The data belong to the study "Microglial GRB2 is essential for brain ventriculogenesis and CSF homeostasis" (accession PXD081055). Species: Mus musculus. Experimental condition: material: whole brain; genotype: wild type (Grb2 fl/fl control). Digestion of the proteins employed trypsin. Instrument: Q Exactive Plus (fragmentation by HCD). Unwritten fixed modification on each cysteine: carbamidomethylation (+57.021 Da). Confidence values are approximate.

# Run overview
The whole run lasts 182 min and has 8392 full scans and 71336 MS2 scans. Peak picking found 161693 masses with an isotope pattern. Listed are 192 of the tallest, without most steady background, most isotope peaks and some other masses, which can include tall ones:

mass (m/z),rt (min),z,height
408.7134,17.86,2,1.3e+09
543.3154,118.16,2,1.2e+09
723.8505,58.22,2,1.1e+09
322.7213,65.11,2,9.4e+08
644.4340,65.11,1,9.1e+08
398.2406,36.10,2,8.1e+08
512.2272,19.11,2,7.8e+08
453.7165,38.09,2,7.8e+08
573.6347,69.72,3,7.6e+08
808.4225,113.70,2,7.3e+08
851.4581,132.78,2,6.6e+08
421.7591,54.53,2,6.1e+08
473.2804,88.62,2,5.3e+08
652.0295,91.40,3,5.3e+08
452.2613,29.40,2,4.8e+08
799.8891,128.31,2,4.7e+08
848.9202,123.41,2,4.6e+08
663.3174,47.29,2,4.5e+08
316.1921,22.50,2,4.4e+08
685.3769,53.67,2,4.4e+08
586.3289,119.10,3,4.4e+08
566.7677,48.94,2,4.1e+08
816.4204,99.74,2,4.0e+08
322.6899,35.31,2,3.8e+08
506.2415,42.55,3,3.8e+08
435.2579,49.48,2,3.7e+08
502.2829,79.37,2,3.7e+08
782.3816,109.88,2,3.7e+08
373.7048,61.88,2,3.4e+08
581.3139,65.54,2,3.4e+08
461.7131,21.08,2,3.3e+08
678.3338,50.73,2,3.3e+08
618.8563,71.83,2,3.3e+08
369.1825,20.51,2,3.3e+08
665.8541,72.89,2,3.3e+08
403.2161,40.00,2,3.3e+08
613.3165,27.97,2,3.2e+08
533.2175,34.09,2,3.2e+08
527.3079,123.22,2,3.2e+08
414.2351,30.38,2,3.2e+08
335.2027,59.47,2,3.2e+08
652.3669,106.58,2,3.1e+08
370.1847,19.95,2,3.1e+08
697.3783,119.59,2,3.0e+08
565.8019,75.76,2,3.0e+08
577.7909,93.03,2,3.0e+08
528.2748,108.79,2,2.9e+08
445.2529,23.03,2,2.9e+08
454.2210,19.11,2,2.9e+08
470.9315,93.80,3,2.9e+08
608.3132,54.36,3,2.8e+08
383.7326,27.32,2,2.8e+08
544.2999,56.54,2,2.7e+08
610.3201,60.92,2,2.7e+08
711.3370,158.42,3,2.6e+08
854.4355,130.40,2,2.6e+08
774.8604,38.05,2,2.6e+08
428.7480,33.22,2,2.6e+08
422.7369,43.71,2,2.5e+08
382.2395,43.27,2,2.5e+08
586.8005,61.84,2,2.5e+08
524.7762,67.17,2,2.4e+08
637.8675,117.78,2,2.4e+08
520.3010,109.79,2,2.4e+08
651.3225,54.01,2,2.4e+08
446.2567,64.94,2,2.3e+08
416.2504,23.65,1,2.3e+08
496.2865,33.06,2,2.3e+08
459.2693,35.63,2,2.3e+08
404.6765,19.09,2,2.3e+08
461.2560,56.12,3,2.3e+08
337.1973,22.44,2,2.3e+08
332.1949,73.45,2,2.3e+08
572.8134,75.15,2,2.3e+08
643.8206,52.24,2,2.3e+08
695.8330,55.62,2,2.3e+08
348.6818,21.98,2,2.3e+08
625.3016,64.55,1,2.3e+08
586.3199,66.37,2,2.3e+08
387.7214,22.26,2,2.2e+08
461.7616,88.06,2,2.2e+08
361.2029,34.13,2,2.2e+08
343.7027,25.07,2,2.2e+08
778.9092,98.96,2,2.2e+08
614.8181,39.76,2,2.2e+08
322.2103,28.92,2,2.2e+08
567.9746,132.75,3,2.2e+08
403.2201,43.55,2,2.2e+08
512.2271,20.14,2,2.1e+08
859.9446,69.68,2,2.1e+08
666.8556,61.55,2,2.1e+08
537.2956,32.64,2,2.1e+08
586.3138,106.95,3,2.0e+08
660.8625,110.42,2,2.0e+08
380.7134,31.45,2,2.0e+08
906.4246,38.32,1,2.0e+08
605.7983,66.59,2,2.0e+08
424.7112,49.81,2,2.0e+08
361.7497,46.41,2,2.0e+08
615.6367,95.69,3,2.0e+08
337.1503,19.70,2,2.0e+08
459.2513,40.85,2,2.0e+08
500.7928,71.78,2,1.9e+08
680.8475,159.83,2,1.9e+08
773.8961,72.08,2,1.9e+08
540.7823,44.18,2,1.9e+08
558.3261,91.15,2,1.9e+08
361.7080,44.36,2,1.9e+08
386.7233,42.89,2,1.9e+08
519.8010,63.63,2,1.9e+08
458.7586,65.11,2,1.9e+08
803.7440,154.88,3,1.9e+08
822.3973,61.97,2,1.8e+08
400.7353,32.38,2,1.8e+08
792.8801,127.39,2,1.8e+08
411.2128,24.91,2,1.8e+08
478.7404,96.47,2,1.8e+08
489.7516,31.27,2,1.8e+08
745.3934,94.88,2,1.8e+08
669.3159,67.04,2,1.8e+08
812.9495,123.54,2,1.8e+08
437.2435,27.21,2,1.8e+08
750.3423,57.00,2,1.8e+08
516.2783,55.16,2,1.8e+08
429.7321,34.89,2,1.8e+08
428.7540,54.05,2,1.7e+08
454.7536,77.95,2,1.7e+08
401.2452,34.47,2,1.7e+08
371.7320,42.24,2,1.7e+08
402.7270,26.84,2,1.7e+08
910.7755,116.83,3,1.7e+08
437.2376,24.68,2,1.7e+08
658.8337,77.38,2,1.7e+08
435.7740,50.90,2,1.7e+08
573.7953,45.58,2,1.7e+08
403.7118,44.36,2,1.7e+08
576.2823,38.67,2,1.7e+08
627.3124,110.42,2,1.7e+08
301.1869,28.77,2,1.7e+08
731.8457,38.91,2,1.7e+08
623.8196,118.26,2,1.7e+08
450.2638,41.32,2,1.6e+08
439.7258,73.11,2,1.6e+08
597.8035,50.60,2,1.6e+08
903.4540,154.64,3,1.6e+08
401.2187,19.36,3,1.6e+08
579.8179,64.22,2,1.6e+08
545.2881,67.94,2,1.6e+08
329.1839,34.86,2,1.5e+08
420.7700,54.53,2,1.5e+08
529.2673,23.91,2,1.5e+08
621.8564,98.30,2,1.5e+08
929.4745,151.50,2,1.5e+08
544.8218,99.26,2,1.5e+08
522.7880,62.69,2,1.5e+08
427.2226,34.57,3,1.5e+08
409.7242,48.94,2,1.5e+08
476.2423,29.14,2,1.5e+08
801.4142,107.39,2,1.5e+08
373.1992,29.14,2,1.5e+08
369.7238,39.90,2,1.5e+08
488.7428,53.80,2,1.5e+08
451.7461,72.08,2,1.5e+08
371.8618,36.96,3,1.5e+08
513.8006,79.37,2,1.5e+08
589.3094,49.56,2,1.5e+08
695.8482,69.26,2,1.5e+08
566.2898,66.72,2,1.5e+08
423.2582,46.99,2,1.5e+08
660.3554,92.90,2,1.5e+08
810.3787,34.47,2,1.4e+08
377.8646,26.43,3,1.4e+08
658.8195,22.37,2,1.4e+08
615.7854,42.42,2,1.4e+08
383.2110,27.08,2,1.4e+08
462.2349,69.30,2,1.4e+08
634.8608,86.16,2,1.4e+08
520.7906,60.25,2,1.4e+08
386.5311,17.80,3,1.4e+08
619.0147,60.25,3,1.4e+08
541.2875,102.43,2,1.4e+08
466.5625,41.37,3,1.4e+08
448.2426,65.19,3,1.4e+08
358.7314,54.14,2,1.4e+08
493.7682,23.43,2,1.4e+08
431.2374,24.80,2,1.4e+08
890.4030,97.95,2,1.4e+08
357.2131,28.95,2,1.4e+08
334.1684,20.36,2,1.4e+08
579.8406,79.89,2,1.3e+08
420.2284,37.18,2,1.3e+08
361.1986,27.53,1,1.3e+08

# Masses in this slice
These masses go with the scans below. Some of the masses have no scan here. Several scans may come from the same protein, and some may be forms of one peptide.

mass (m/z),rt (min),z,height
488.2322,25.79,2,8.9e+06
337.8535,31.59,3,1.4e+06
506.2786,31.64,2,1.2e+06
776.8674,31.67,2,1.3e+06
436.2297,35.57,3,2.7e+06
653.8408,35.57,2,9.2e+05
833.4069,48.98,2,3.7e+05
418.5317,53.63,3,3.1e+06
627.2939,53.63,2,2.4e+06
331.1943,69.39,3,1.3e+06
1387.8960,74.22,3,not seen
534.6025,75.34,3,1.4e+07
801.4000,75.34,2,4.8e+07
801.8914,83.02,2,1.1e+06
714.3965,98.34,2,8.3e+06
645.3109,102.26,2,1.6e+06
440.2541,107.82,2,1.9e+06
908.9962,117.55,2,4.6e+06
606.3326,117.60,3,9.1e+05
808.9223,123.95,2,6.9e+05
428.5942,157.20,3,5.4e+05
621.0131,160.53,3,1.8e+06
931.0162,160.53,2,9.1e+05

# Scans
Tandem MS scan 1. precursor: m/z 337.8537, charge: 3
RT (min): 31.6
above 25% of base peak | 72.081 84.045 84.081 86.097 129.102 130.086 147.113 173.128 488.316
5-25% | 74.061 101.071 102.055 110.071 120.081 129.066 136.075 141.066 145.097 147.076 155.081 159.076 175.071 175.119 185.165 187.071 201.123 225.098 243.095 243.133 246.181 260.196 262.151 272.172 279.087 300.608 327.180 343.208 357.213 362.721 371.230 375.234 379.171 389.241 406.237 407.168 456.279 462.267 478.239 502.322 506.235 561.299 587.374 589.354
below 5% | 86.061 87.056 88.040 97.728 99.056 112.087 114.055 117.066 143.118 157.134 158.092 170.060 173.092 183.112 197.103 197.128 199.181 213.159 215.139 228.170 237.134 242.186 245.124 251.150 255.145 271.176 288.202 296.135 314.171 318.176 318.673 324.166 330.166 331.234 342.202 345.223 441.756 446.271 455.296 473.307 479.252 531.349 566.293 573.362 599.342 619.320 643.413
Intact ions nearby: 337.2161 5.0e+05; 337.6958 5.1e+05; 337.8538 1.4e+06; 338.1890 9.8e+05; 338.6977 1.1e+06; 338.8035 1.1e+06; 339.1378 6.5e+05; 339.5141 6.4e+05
Peak labels: 147.113: y1 +K, 74.061: y1++, 246.181: y2 +V, 587.374: y5 +VLE, 362.721: y6++ +H, 406.237: y7++ +S, 441.756: y8++ +A, 129.102: y1-H2O, 130.086: y1-NH3, 228.170: y2-H2O, 357.213: y3-H2O, 407.168: b4-H2O, 506.235: b5-H2O, 619.320: b6-H2O, 102.055: a1, 173.092: a2, 296.135: internal-ASH, 324.166: internal-SHV, 342.202: internal-VLE, 72.081: V immonium, 84.045: E-H2O immonium, 84.081: K-NH3 immonium, 86.097: L/I immonium, 110.071: H immonium
Match: EASHVLEVK (99%)

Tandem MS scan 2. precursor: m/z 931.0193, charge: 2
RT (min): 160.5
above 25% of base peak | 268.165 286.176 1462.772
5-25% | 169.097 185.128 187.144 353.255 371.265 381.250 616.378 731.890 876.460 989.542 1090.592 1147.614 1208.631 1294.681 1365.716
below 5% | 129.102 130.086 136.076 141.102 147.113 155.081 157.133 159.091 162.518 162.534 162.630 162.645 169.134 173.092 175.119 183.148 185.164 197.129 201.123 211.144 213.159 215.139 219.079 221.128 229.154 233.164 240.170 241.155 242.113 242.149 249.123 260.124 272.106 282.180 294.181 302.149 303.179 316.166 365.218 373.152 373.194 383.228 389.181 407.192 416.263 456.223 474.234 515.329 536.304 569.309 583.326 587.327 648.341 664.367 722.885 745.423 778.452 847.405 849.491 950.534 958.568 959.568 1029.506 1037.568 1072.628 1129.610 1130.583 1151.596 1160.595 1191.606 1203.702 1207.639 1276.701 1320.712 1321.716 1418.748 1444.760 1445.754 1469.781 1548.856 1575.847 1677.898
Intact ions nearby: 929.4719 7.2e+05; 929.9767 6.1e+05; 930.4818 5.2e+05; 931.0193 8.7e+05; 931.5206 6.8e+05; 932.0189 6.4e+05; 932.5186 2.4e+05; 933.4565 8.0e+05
Peak labels: 175.119: y1 +R, 303.179: y2 +Q, 416.263: y3 +I, 515.329: y4 +V, 616.378: y5 +T, 745.423: y6 +E, 876.460: y7 +M, 989.542: y8 +I, 1090.592: y9 +T, 1147.614: y10 +G, 1294.681: y11 +F, 1365.716: y12 +A, 1462.772: y13 +P, 731.890: y13++, 1575.847: y14 +I, 185.128: b2 +IA, 286.176: b3 +T, 1129.610: y10-H2O, 1130.583: y10-NH3, 1444.760: y13-H2O, 722.885: y13-H2O++, 268.165: b3-H2O, 381.250: b4-H2O, 157.133: a2, 141.102: internal-PA-CO, 155.081: internal-AT-H2O, 169.097: internal-PA, 173.092: internal-AT, 183.148: internal-IP-CO, 185.164: internal-VI-CO, 187.144: internal-TI-CO, 197.129: internal-TI-H2O, 201.123: internal-TV, 211.144: internal-IP, 213.159: internal-VI, 215.139: internal-TI, 242.149: internal-IQ, 282.180: internal-IPA, 316.166: internal-PAF, 383.228: internal-ATIP, 474.234: internal-PAFGT, 1445.754: y13-H2O M+1
Match: IATIPAFGTIMETVIQR (99%)

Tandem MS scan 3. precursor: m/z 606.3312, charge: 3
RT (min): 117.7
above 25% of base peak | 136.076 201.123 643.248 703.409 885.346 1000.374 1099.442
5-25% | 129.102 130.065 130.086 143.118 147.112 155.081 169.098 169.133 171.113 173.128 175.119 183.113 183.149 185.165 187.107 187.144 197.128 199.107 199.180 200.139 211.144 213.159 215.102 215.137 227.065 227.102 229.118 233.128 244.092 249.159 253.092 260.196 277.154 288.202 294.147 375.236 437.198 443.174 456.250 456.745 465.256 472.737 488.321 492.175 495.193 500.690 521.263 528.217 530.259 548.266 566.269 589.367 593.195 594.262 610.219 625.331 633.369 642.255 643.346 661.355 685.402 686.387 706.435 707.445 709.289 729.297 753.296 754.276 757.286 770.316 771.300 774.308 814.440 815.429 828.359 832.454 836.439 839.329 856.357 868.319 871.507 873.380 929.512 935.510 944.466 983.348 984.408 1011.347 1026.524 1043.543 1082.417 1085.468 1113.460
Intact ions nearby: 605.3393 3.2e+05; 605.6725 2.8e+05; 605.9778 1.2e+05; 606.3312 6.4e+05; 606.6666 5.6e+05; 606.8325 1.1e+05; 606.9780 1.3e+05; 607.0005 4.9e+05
Peak labels: 175.119: y1 +R, 288.202: y2 +L, 375.236: y3 +S, 488.321: y4 +L, 589.367: y5 +T, 703.409: y6 +N, 832.454: y7 +E, 929.512: y8 +P, 465.256: y8++, 1043.543: y10 +GG, 211.144: b2 +LP, 661.355: b6, 685.402: y6-H2O, 686.387: y6-NH3, 814.440: y7-H2O, 815.429: y7-NH3, 456.250: y8-H2O++, 456.745: y8-NH3++, 1026.524: y10-NH3, 643.346: b6-H2O, 183.149: a2
Match: LPTTTFIGGPENTLSLR (99%)

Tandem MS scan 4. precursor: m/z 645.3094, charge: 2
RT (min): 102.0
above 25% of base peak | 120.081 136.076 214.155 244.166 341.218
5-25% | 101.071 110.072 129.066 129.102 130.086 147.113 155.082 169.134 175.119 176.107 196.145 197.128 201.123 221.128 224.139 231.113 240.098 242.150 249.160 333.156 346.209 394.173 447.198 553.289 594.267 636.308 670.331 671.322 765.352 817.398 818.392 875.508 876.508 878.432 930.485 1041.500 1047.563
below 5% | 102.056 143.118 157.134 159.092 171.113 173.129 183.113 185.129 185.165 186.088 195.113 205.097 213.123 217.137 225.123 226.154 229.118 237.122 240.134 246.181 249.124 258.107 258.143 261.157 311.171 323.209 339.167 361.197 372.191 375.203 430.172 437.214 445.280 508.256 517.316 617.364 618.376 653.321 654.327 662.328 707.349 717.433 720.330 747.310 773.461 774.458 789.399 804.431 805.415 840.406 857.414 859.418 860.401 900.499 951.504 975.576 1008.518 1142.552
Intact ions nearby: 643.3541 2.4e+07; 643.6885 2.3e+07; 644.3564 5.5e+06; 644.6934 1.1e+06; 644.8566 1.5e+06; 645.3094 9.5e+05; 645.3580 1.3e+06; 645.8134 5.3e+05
Peak labels: 175.119: y1 +R, 437.214: y3 +FD, 508.256: y4 +A, 636.308: y5 +Q, 765.352: y6 +E, 878.432: y7 +L, 1041.500: y8 +Y, 1142.552: y9 +T, 249.124: b2 +FT, 231.113: b2-H2O, 394.173: b3-H2O, 221.128: a2, 101.071: Q immonium, 102.056: E immonium, 120.081: F immonium, 136.076: Y immonium
Match: FTYLEQAFDR (99%)

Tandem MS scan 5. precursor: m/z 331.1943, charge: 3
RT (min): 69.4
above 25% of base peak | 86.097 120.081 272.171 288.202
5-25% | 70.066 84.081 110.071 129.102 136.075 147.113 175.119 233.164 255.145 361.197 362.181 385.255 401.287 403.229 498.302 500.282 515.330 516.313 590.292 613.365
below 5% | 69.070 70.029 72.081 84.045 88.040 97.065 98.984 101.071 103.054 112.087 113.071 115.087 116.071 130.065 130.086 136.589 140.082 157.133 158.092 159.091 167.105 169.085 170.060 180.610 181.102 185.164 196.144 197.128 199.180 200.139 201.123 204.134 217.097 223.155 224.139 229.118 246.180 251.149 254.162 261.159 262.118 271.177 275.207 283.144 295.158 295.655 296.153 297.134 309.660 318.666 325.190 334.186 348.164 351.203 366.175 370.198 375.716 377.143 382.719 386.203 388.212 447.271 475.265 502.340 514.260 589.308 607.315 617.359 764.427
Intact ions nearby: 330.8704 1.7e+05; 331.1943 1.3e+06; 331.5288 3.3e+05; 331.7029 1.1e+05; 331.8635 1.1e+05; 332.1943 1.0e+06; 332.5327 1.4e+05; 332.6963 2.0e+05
Peak labels: 175.119: y1 +R, 272.171: y2 +P, 136.589: y2++, 385.255: y3 +I, 500.282: y4 +D, 613.365: y5 +I, 375.716: y6++ +H, 607.315: b5, 158.092: y1-NH3, 254.162: y2-H2O, 255.145: y2-NH3, 224.139: b2-H2O, 361.197: b3-H2O, 362.181: b3-NH3, 181.102: b3-H2O++, 475.265: b4-NH3, 589.308: b5-H2O, 590.292: b5-NH3, 295.158: b5-H2O++, 101.071: a1, 325.190: precursor-H2O+++, 201.123: internal-ID-CO, 223.155: internal-IH-CO, 229.118: internal-ID, 251.149: internal-IH, 366.175: internal-HID, 70.066: P immonium, 84.045: Q-NH3 immonium, 86.097: L/I immonium, 88.040: D immonium, 110.071: H immonium, 112.087: R-NH3 immonium
Match: QIHIDIPR (99%)

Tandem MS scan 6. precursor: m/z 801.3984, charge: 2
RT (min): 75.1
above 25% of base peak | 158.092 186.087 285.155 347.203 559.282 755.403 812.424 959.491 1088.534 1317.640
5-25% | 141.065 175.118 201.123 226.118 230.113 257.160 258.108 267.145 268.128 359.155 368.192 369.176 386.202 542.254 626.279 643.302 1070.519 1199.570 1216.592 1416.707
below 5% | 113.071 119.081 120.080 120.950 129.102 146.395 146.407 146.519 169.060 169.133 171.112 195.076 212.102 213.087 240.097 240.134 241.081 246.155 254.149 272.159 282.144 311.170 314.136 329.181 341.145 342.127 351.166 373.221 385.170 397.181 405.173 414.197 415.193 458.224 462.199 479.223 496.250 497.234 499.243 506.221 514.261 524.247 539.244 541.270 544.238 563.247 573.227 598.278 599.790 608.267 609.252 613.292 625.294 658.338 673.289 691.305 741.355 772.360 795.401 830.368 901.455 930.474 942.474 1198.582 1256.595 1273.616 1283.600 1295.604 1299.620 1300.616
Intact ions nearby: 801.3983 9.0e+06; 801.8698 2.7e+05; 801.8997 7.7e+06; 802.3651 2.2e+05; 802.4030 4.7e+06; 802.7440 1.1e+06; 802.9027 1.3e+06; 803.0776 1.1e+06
Peak labels: 175.118: y1 +R, 246.155: y2 +A, 347.203: y3 +T, 559.282: y5 +PD, 755.403: y7 +PV, 812.424: y8 +G, 959.491: y9 +F, 1088.534: y10 +E, 1216.592: y11 +Q, 1317.640: y12 +T, 1416.707: y13 +V, 186.087: b2 +NA, 285.155: b3 +V, 386.202: b4 +T, 514.261: b5 +Q, 643.302: b6 +E, 541.270: y5-H2O, 542.254: y5-NH3, 795.401: y8-NH3, 942.474: y9-NH3, 1070.519: y10-H2O, 1198.582: y11-H2O, 1199.570: y11-NH3, 599.790: y11-H2O++, 1299.620: y12-H2O, 1300.616: y12-NH3, 169.060: b2-NH3, 267.145: b3-H2O, 268.128: b3-NH3, 368.192: b4-H2O, 369.176: b4-NH3, 496.250: b5-H2O, 497.234: b5-NH3, 625.294: b6-H2O, 626.279: b6-NH3, 772.360: b7-H2O, 830.368: b8-NH3, 158.092: a2, 257.160: a3, 171.112: internal-AV, 201.123: internal-VT, 212.102: internal-TQ-H2O, 213.087: internal-PD, 230.113: internal-TQ, 240.097: internal-QE-H2O, 254.149: internal-GPV, 258.108: internal-QE, 272.159: internal-AVT, 311.170: internal-VTQ-H2O, 314.136: internal-PDT, 329.181: internal-VTQ, 341.145: internal-TQE-H2O, 359.155: internal-TQE, 385.170: internal-PDTA, 405.173: internal-QEF, 458.224: internal-VTQE, 462.199: internal-QEFG, 506.221: internal-TQEF, 120.080: F immonium
Match: NAVTQEFGPVPDTAR (99%)

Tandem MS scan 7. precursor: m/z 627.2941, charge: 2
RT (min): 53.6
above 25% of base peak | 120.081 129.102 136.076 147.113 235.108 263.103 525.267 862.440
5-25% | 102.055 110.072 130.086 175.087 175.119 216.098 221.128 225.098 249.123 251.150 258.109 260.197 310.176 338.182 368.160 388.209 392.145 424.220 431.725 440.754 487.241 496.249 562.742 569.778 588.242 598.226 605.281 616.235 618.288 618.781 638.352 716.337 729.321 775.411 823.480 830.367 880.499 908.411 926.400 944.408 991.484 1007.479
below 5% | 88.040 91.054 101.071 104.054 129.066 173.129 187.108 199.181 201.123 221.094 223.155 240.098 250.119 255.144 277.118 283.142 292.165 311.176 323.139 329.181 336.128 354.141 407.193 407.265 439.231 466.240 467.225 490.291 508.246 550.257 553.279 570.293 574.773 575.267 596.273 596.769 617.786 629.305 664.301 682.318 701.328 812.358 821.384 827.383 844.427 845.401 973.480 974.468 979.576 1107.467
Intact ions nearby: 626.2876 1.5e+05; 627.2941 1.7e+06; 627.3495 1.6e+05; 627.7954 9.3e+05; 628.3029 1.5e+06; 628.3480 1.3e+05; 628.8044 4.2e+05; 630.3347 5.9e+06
Peak labels: 147.113: y1 +K, 310.176: y2 +Y, 424.220: y3 +N, 525.267: y4 +T, 638.352: y5 +I, 775.411: y6 +H, 388.209: y6++, 862.440: y7 +S, 431.725: y7++, 991.484: y8 +E, 496.249: y8++, 569.778: y9++ +F, 263.103: b2 +DF, 392.145: b3 +E, 616.235: b5 +SH, 729.321: b6 +I, 830.367: b7 +T, 944.408: b8 +N, 1107.467: b9 +Y, 129.102: y1-H2O, 130.086: y1-NH3, 292.165: y2-H2O, 407.193: y3-NH3, 508.246: y4-NH3, 844.427: y7-H2O, 973.480: y8-H2O, 487.241: y8-H2O++, 598.226: b5-H2O, 812.358: b7-H2O, 926.400: b8-H2O, 88.040: a1, 235.108: a2, 588.242: a5, 701.328: a6, 618.288: precursor-H2O++, 618.781: precursor-NH3++, 216.098: internal-TN, 223.155: internal-HI-CO, 225.098: internal-SH, 249.123: internal-FE-CO, 251.150: internal-HI, 277.118: internal-FE, 329.181: internal-ITN, 336.128: internal-ESH-H2O, 338.182: internal-SHI, 354.141: internal-ESH, 439.231: internal-SHIT, 466.240: internal-HITN, 467.225: internal-ESHI, 102.055: E immonium, 110.072: H immonium, 120.081: F immonium, 136.076: Y immonium
Match: DFESHITNYK (99%)

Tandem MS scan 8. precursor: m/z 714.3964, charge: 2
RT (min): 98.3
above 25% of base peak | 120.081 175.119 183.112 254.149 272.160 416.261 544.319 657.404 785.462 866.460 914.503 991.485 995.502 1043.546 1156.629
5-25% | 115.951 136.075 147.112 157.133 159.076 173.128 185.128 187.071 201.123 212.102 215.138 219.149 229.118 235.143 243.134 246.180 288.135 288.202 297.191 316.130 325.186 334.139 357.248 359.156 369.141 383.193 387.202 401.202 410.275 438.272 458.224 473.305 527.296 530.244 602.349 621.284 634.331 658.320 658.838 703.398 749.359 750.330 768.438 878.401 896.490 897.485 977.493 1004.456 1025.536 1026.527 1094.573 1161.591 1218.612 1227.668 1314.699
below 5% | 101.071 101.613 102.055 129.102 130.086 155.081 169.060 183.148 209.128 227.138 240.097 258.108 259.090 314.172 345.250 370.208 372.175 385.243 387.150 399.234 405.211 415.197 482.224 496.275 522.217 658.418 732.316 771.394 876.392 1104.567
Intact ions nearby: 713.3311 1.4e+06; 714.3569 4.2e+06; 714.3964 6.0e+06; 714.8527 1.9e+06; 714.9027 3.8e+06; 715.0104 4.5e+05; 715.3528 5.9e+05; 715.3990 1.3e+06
Peak labels: no ion series assigned
Match: none found
Several fragments fit a peptide of similar m/z: EGFVEYTEQVVK/2 at m/z 714.36, with 147.112: y1, 187.071: b2, 246.180: y2, 334.139: b3, 345.250: y3, 473.305: y4, 602.349: y5, 703.398: y6, 866.460: y7, 995.502: y8, 1094.573: y9

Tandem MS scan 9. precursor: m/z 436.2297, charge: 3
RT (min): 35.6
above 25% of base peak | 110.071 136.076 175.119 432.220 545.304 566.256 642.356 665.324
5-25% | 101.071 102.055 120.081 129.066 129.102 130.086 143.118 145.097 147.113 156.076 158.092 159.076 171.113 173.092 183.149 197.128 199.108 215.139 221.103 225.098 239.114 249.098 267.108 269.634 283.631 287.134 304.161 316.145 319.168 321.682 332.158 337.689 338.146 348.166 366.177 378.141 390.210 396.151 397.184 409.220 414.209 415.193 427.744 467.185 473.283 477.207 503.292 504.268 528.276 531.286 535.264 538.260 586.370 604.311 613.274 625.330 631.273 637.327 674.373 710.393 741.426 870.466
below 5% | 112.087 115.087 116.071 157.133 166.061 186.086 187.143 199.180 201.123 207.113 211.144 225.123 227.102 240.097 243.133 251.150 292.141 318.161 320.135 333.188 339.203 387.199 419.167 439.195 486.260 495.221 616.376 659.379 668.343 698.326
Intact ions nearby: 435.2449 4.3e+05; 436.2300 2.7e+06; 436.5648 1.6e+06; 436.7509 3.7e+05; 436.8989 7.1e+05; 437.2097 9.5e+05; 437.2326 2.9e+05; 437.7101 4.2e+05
Peak labels: 175.119: y1 +R, 304.161: y2 +E, 432.220: y3 +Q, 545.304: y4 +L, 642.356: y5 +P, 321.682: y5++, 741.426: y6 +V, 870.466: y7 +E, 504.268: y8++ +H, 604.311: y10++ +AE, 171.113: b2 +VA, 566.256: b5 +EHE, 283.631: b5++, 665.324: b6 +V, 158.092: y1-NH3, 287.134: y2-NH3, 414.209: y3-H2O, 415.193: y3-NH3, 528.276: y4-NH3, 625.330: y5-NH3, 143.118: a2, 538.260: a5, 637.327: a6, 183.149: internal-PL-CO, 197.128: internal-VP, 211.144: internal-PL, 239.114: internal-EH-CO, 249.098: internal-EH-H2O, 267.108: internal-EH, 320.135: internal-AEH-H2O, 338.146: internal-AEH, 339.203: internal-PLQ, 348.166: internal-HEV-H2O, 366.177: internal-HEV, 378.141: internal-EHE-H2O, 396.151: internal-EHE, 467.185: internal-AEHE, 495.221: internal-EHEV, 101.071: Q immonium, 102.055: E immonium, 110.071: H immonium, 112.087: R-NH3 immonium
Match: VAEHEVPLQER (99%)

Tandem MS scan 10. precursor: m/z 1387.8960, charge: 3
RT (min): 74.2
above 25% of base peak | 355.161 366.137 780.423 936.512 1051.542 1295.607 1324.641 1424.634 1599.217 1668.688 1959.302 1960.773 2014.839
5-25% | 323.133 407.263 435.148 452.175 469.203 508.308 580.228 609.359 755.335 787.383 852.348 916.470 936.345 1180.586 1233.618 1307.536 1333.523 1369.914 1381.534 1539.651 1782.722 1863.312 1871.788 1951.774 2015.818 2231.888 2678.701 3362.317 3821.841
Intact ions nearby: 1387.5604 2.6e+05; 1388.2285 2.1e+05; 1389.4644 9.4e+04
Peak labels: 407.263: y3 +FLK, 508.308: y4 +T, 609.359: y5 +T, 780.423: y7 +GN, 936.512: y9 +GV, 1051.542: y10 +D, 1180.586: y11 +E, 1295.607: y12 +D, 1424.634: y13 +E, 1539.651: y14 +D, 2014.839: y19, 1959.302: y36++, 469.203: b4, 755.335: b7 +QSA, 323.133: b3-NH3, 452.175: b4-NH3, 580.228: b5-NH3, 852.348: b8-H2O, 1668.688: b15-NH3, 1381.534: precursor-NH3+++, 355.161: internal-PEQ
Match: QNPEQSADEDAEKNEEDSEGSSDEDEDEDGVGNTTFLK picked at isotope +2 (85%)

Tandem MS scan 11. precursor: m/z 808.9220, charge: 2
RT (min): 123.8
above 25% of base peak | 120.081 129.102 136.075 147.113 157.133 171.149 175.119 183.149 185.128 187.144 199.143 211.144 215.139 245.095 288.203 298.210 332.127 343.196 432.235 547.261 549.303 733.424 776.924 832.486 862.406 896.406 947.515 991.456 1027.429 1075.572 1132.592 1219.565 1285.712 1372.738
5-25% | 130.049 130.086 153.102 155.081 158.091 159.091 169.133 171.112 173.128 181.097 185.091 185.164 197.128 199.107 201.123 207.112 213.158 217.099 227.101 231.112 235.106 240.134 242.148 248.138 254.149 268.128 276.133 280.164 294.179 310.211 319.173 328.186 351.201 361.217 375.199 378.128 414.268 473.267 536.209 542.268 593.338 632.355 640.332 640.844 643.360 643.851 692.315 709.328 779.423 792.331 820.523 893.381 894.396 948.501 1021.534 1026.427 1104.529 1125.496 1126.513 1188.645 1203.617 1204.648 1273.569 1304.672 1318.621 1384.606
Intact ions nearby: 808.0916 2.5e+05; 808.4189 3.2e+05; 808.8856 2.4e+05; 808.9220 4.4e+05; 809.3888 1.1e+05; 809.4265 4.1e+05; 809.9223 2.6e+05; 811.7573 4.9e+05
Peak labels: 175.119: y1 +R, 319.173: y3 +GS, 733.424: y7, 832.486: y8 +V, 947.515: y9 +D, 1075.572: y10 +Q, 1188.645: y11 +L, 1285.712: y12 +P, 643.360: y12++, 1372.738: y13 +S, 245.095: b2 +PM(+15.99), 332.127: b3 +S, 542.268: b5 +PL, 158.091: y1-NH3, 181.097: b2-CH4SO, 268.128: b3-CH4SO, 217.099: a2, 776.924: precursor-CH4SO++, 640.332: internal-PLQDVS
Match: PM(+15.99)SPLQDVSTIIGSR (99%)

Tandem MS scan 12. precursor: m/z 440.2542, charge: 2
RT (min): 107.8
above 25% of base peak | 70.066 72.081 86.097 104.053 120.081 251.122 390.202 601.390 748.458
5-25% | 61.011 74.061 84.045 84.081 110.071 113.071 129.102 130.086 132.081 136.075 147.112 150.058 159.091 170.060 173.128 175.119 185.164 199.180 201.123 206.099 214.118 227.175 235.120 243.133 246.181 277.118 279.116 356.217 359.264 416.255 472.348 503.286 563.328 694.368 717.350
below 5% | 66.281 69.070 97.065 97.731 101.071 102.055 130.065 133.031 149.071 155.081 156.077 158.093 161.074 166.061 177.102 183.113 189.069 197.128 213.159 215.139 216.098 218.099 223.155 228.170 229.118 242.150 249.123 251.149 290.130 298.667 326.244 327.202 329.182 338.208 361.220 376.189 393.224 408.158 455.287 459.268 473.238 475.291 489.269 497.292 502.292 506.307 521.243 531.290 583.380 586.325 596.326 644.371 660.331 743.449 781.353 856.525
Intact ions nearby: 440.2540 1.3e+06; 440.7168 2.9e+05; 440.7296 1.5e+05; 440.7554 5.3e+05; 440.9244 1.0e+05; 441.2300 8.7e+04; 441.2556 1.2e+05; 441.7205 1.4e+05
Peak labels: 147.112: y1 +K, 246.181: y2 +V, 359.264: y3 +L, 472.348: y4 +L, 601.390: y5 +E, 748.458: y6 +F, 279.116: b2 +MF, 408.158: b3 +E, 521.243: b4 +L, 129.102: y1-H2O, 130.086: y1-NH3, 228.170: y2-H2O, 583.380: y5-H2O, 251.122: a2, 185.164: internal-LV-CO, 199.180: internal-LL-CO, 213.159: internal-LV, 215.139: internal-EL-CO, 227.175: internal-LL, 243.133: internal-EL, 249.123: internal-FE-CO, 277.118: internal-FE, 326.244: internal-LLV, 338.208: internal-ELL-H2O, 356.217: internal-ELL, 390.202: internal-FEL, 455.287: internal-ELLV, 503.286: internal-FELL, 72.081: V immonium, 84.045: E-H2O immonium, 84.081: K-NH3 immonium, 86.097: L/I immonium, 102.055: E immonium, 104.053: M immonium, 120.081: F immonium
Match: MFELLVK (98%)

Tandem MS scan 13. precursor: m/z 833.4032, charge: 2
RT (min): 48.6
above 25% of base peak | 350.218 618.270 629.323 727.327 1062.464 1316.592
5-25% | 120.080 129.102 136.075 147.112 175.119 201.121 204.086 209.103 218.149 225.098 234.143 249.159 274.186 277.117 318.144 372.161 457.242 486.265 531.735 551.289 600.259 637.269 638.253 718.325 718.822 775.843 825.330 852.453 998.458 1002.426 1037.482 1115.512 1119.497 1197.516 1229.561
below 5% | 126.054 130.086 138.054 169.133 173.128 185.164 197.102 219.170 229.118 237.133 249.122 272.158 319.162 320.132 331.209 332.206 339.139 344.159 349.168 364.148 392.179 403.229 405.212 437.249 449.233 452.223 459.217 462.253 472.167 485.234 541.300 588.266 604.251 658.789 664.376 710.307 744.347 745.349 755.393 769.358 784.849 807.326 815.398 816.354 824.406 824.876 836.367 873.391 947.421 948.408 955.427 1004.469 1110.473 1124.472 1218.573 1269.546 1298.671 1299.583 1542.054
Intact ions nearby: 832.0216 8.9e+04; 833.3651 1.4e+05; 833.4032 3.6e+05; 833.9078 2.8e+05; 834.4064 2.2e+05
Peak labels: 175.119: y1 +R, 274.186: y2 +V, 403.229: y3 +E, 629.323: y5 +PE, 744.347: y6 +D, 873.391: y7 +E, 1002.426: y8 +E, 1115.512: y9 +L, 1229.561: y10 +N, 1316.592: y11 +S, 727.327: y12++ +H, 350.218: b3 +LVH, 437.249: b4 +S, 551.289: b5 +N, 664.376: b6 +L, 1037.482: b9 +EED, 718.325: y12-H2O++, 718.822: y12-NH3++, 332.206: b3-H2O, 185.164: a2, 824.406: precursor-H2O++, 197.102: internal-HS-CO, 201.121: internal-EV-CO, 225.098: internal-HS, 229.118: internal-EV, 237.133: internal-VH, 339.139: internal-HSN, 452.223: internal-HSNL
Match: LVHSNLEEDPEEVR (90%)

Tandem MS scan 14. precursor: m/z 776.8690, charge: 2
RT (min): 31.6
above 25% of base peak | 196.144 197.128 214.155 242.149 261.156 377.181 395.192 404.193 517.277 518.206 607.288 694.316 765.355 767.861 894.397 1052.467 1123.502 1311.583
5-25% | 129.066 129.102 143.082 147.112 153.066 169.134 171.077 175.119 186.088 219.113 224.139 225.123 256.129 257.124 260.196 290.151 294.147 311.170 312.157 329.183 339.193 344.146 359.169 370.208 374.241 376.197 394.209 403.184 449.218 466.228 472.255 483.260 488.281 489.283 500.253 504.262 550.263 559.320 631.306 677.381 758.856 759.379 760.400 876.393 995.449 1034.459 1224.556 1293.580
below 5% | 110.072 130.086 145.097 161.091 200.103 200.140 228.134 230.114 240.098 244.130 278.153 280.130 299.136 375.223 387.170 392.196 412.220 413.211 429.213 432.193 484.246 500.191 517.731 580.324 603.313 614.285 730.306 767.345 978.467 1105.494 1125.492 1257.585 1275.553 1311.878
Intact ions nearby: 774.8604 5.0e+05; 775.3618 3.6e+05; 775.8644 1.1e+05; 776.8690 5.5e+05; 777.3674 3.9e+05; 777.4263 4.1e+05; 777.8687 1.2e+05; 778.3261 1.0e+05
Peak labels: 147.112: y1 +K, 278.153: y2 +M, 392.196: y3 +N, 449.218: y4 +G, 550.263: y5 +T, 607.288: y6 +G, 694.316: y7 +S, 765.355: y8 +A, 894.397: y9 +E, 995.449: y10 +T, 1052.467: y11 +G, 1123.502: y12 +A, 1224.556: y13 +T, 1311.583: y14 +S, 242.149: b2 +QI, 329.183: b3 +S, 129.102: y1-H2O, 130.086: y1-NH3, 432.193: y4-NH3, 876.393: y9-H2O, 1034.459: y11-H2O, 517.731: y11-H2O++, 1105.494: y12-H2O, 1293.580: y14-H2O, 224.139: b2-H2O, 225.123: b2-NH3, 311.170: b3-H2O, 312.157: b3-NH3, 412.220: b4-H2O, 483.260: b5-H2O, 214.155: a2, 767.861: precursor-H2O++, 129.066: internal-AG, 230.114: internal-TAG
Match: QISTAGTEASGTGNMK (99%)

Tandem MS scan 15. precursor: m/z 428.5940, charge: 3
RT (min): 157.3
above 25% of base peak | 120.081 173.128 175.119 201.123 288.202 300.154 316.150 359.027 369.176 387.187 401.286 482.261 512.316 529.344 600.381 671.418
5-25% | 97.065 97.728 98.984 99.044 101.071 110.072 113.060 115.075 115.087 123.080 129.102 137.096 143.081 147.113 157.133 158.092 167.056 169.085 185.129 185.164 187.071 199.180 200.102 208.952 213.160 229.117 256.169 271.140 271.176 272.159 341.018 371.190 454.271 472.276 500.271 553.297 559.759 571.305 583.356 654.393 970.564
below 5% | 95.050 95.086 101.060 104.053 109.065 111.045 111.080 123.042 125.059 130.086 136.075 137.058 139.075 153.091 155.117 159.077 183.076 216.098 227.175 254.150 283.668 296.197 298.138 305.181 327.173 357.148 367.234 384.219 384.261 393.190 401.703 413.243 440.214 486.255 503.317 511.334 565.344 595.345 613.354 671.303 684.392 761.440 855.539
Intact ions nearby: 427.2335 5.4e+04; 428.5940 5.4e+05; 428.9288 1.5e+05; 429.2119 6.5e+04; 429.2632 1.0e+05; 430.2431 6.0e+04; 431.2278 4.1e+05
Peak labels: 175.119: y1 +R, 288.202: y2 +L, 401.286: y3 +L, 529.344: y4 +Q, 600.381: y5 +A, 671.418: y6 +A, 855.539: y8 +AI, 970.564: y9 +D, 201.123: b2 +LS, 500.271: b5 +IDA, 613.354: b6 +I, 684.392: b7 +A, 158.092: y1-NH3, 271.176: y2-NH3, 384.261: y3-NH3, 511.334: y4-H2O, 512.316: y4-NH3, 583.356: y5-NH3, 654.393: y6-NH3, 296.197: b3-H2O, 482.261: b5-H2O, 595.345: b6-H2O, 173.128: a2, 472.276: a5, 115.087: internal-AA-CO, 143.081: internal-AA, 157.133: internal-AI-CO, 159.077: internal-DA-CO, 185.129: internal-AI, 187.071: internal-DA, 199.180: internal-LL-CO, 200.102: internal-AQ, 227.175: internal-LL, 229.117: internal-ID, 271.140: internal-AAQ, 298.138: internal-SID-H2O, 300.154: internal-IDA, 316.150: internal-SID, 371.190: internal-DAIA, 387.187: internal-SIDA, 101.071: Q immonium
Match: LSIDAIAAQLLR (99%)

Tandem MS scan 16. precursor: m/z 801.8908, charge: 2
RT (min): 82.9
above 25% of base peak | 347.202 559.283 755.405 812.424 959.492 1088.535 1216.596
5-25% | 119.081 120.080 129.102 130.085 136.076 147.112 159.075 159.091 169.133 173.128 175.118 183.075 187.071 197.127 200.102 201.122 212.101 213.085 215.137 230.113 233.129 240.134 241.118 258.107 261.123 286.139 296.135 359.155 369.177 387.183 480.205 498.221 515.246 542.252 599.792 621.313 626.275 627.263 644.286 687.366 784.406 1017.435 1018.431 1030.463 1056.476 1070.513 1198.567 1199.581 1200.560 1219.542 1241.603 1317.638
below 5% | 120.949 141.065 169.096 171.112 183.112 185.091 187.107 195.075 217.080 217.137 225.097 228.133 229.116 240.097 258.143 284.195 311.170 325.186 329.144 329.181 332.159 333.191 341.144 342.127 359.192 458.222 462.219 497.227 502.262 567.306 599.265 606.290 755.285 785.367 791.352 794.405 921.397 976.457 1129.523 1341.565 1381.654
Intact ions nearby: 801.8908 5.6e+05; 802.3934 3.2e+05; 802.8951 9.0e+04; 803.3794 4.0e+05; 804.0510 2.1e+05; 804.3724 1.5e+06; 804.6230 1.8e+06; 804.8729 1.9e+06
Relative to scan 6, this peptide measures about 0.98 Da heavier. Recurring here: scan 6's y3, y5, y7, y8, y9, y10, y11 and y12. Moved by the same mass: scan 6's b2 to 187.071, b3 to 286.139, b4 to 387.183, b5 to 515.246, b6 to 644.286.
Peak labels: 175.118: y1 +R, 347.202: y3 +TA, 559.283: y5 +PD, 755.405: y7 +PV, 812.424: y8 +G, 959.492: y9 +F, 1088.535: y10 +E, 1216.596: y11 +Q, 1317.638: y12 +T, 187.071: b2 +N(+0.98)A, 286.139: b3 +V, 387.183: b4 +T, 515.246: b5 +Q, 644.286: b6 +E, 791.352: b7 +F, 542.252: y5-NH3, 599.792: y11-H2O++, 369.177: b4-H2O, 498.221: b5-NH3, 626.275: b6-H2O, 627.263: b6-NH3, 159.075: a2, 258.143: a3, 359.192: a4, 169.133: internal-PV-CO, 171.112: internal-AV, 173.128: internal-VT-CO, 183.112: internal-VT-H2O, 185.091: internal-PD-CO, 197.127: internal-PV, 201.122: internal-VT, 212.101: internal-TQ-H2O, 213.085: internal-PD, 217.080: internal-DT, 230.113: internal-TQ, 240.097: internal-QE-H2O, 258.107: internal-QE, 311.170: internal-VTQ-H2O, 329.181: internal-VTQ, 341.144: internal-TQE-H2O, 359.155: internal-TQE, 458.222: internal-VTQE, 120.080: F immonium
Match: N(+0.98)AVTQEFGPVPDTAR (98%)

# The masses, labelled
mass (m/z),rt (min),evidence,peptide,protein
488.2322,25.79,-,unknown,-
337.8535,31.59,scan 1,EASHVLEVK,Cdc42bpb
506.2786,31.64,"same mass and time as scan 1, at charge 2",EASHVLEVK,Cdc42bpb
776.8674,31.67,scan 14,QISTAGTEASGTGNMK,Pygb (or a close relative)
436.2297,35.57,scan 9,VAEHEVPLQER,a variant or close relative of Relch
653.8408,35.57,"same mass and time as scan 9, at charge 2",VAEHEVPLQER,a variant or close relative of Relch
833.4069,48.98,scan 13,LVHSNLEEDPEEVR,Ift22
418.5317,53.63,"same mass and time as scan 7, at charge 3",DFESHITNYK,Eif3c
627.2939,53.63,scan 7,DFESHITNYK,Eif3c
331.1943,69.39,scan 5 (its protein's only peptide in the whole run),QIHIDIPR,Tbc1d22a (rests on one peptide)
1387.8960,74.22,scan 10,QNPEQSADEDAEKNEEDSEGSSDEDEDEDGVGNTTFLK picked at isotope +2,Eif3c
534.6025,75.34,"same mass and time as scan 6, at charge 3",NAVTQEFGPVPDTAR,Aco2
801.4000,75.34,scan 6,NAVTQEFGPVPDTAR,Aco2
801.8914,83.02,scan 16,N(+0.98)AVTQEFGPVPDTAR,Aco2
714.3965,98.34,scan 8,unknown,-
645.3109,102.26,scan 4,FTYLEQAFDR,Kctd8
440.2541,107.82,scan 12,MFELLVK,Relch (or a close relative)
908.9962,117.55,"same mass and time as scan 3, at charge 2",LPTTTFIGGPENTLSLR,Ogdhl
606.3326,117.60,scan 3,LPTTTFIGGPENTLSLR,Ogdhl
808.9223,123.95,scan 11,PM(+15.99)SPLQDVSTIIGSR,Relch
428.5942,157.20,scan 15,LSIDAIAAQLLR,Relch
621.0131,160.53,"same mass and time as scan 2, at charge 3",IATIPAFGTIMETVIQR,Relch
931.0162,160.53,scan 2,IATIPAFGTIMETVIQR,Relch

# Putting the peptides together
- Scans 2, 9, 11, 12 and 15: 5 peptides of RAB11-binding protein RELCH (Relch, Q148V7) or of its close relatives.
- Scans 7 and 10: 2 peptides of Eukaryotic translation initiation factor 3 subunit C (Eif3c, Q8R1B4). These scans cover residues 151-198 of its 911 residues.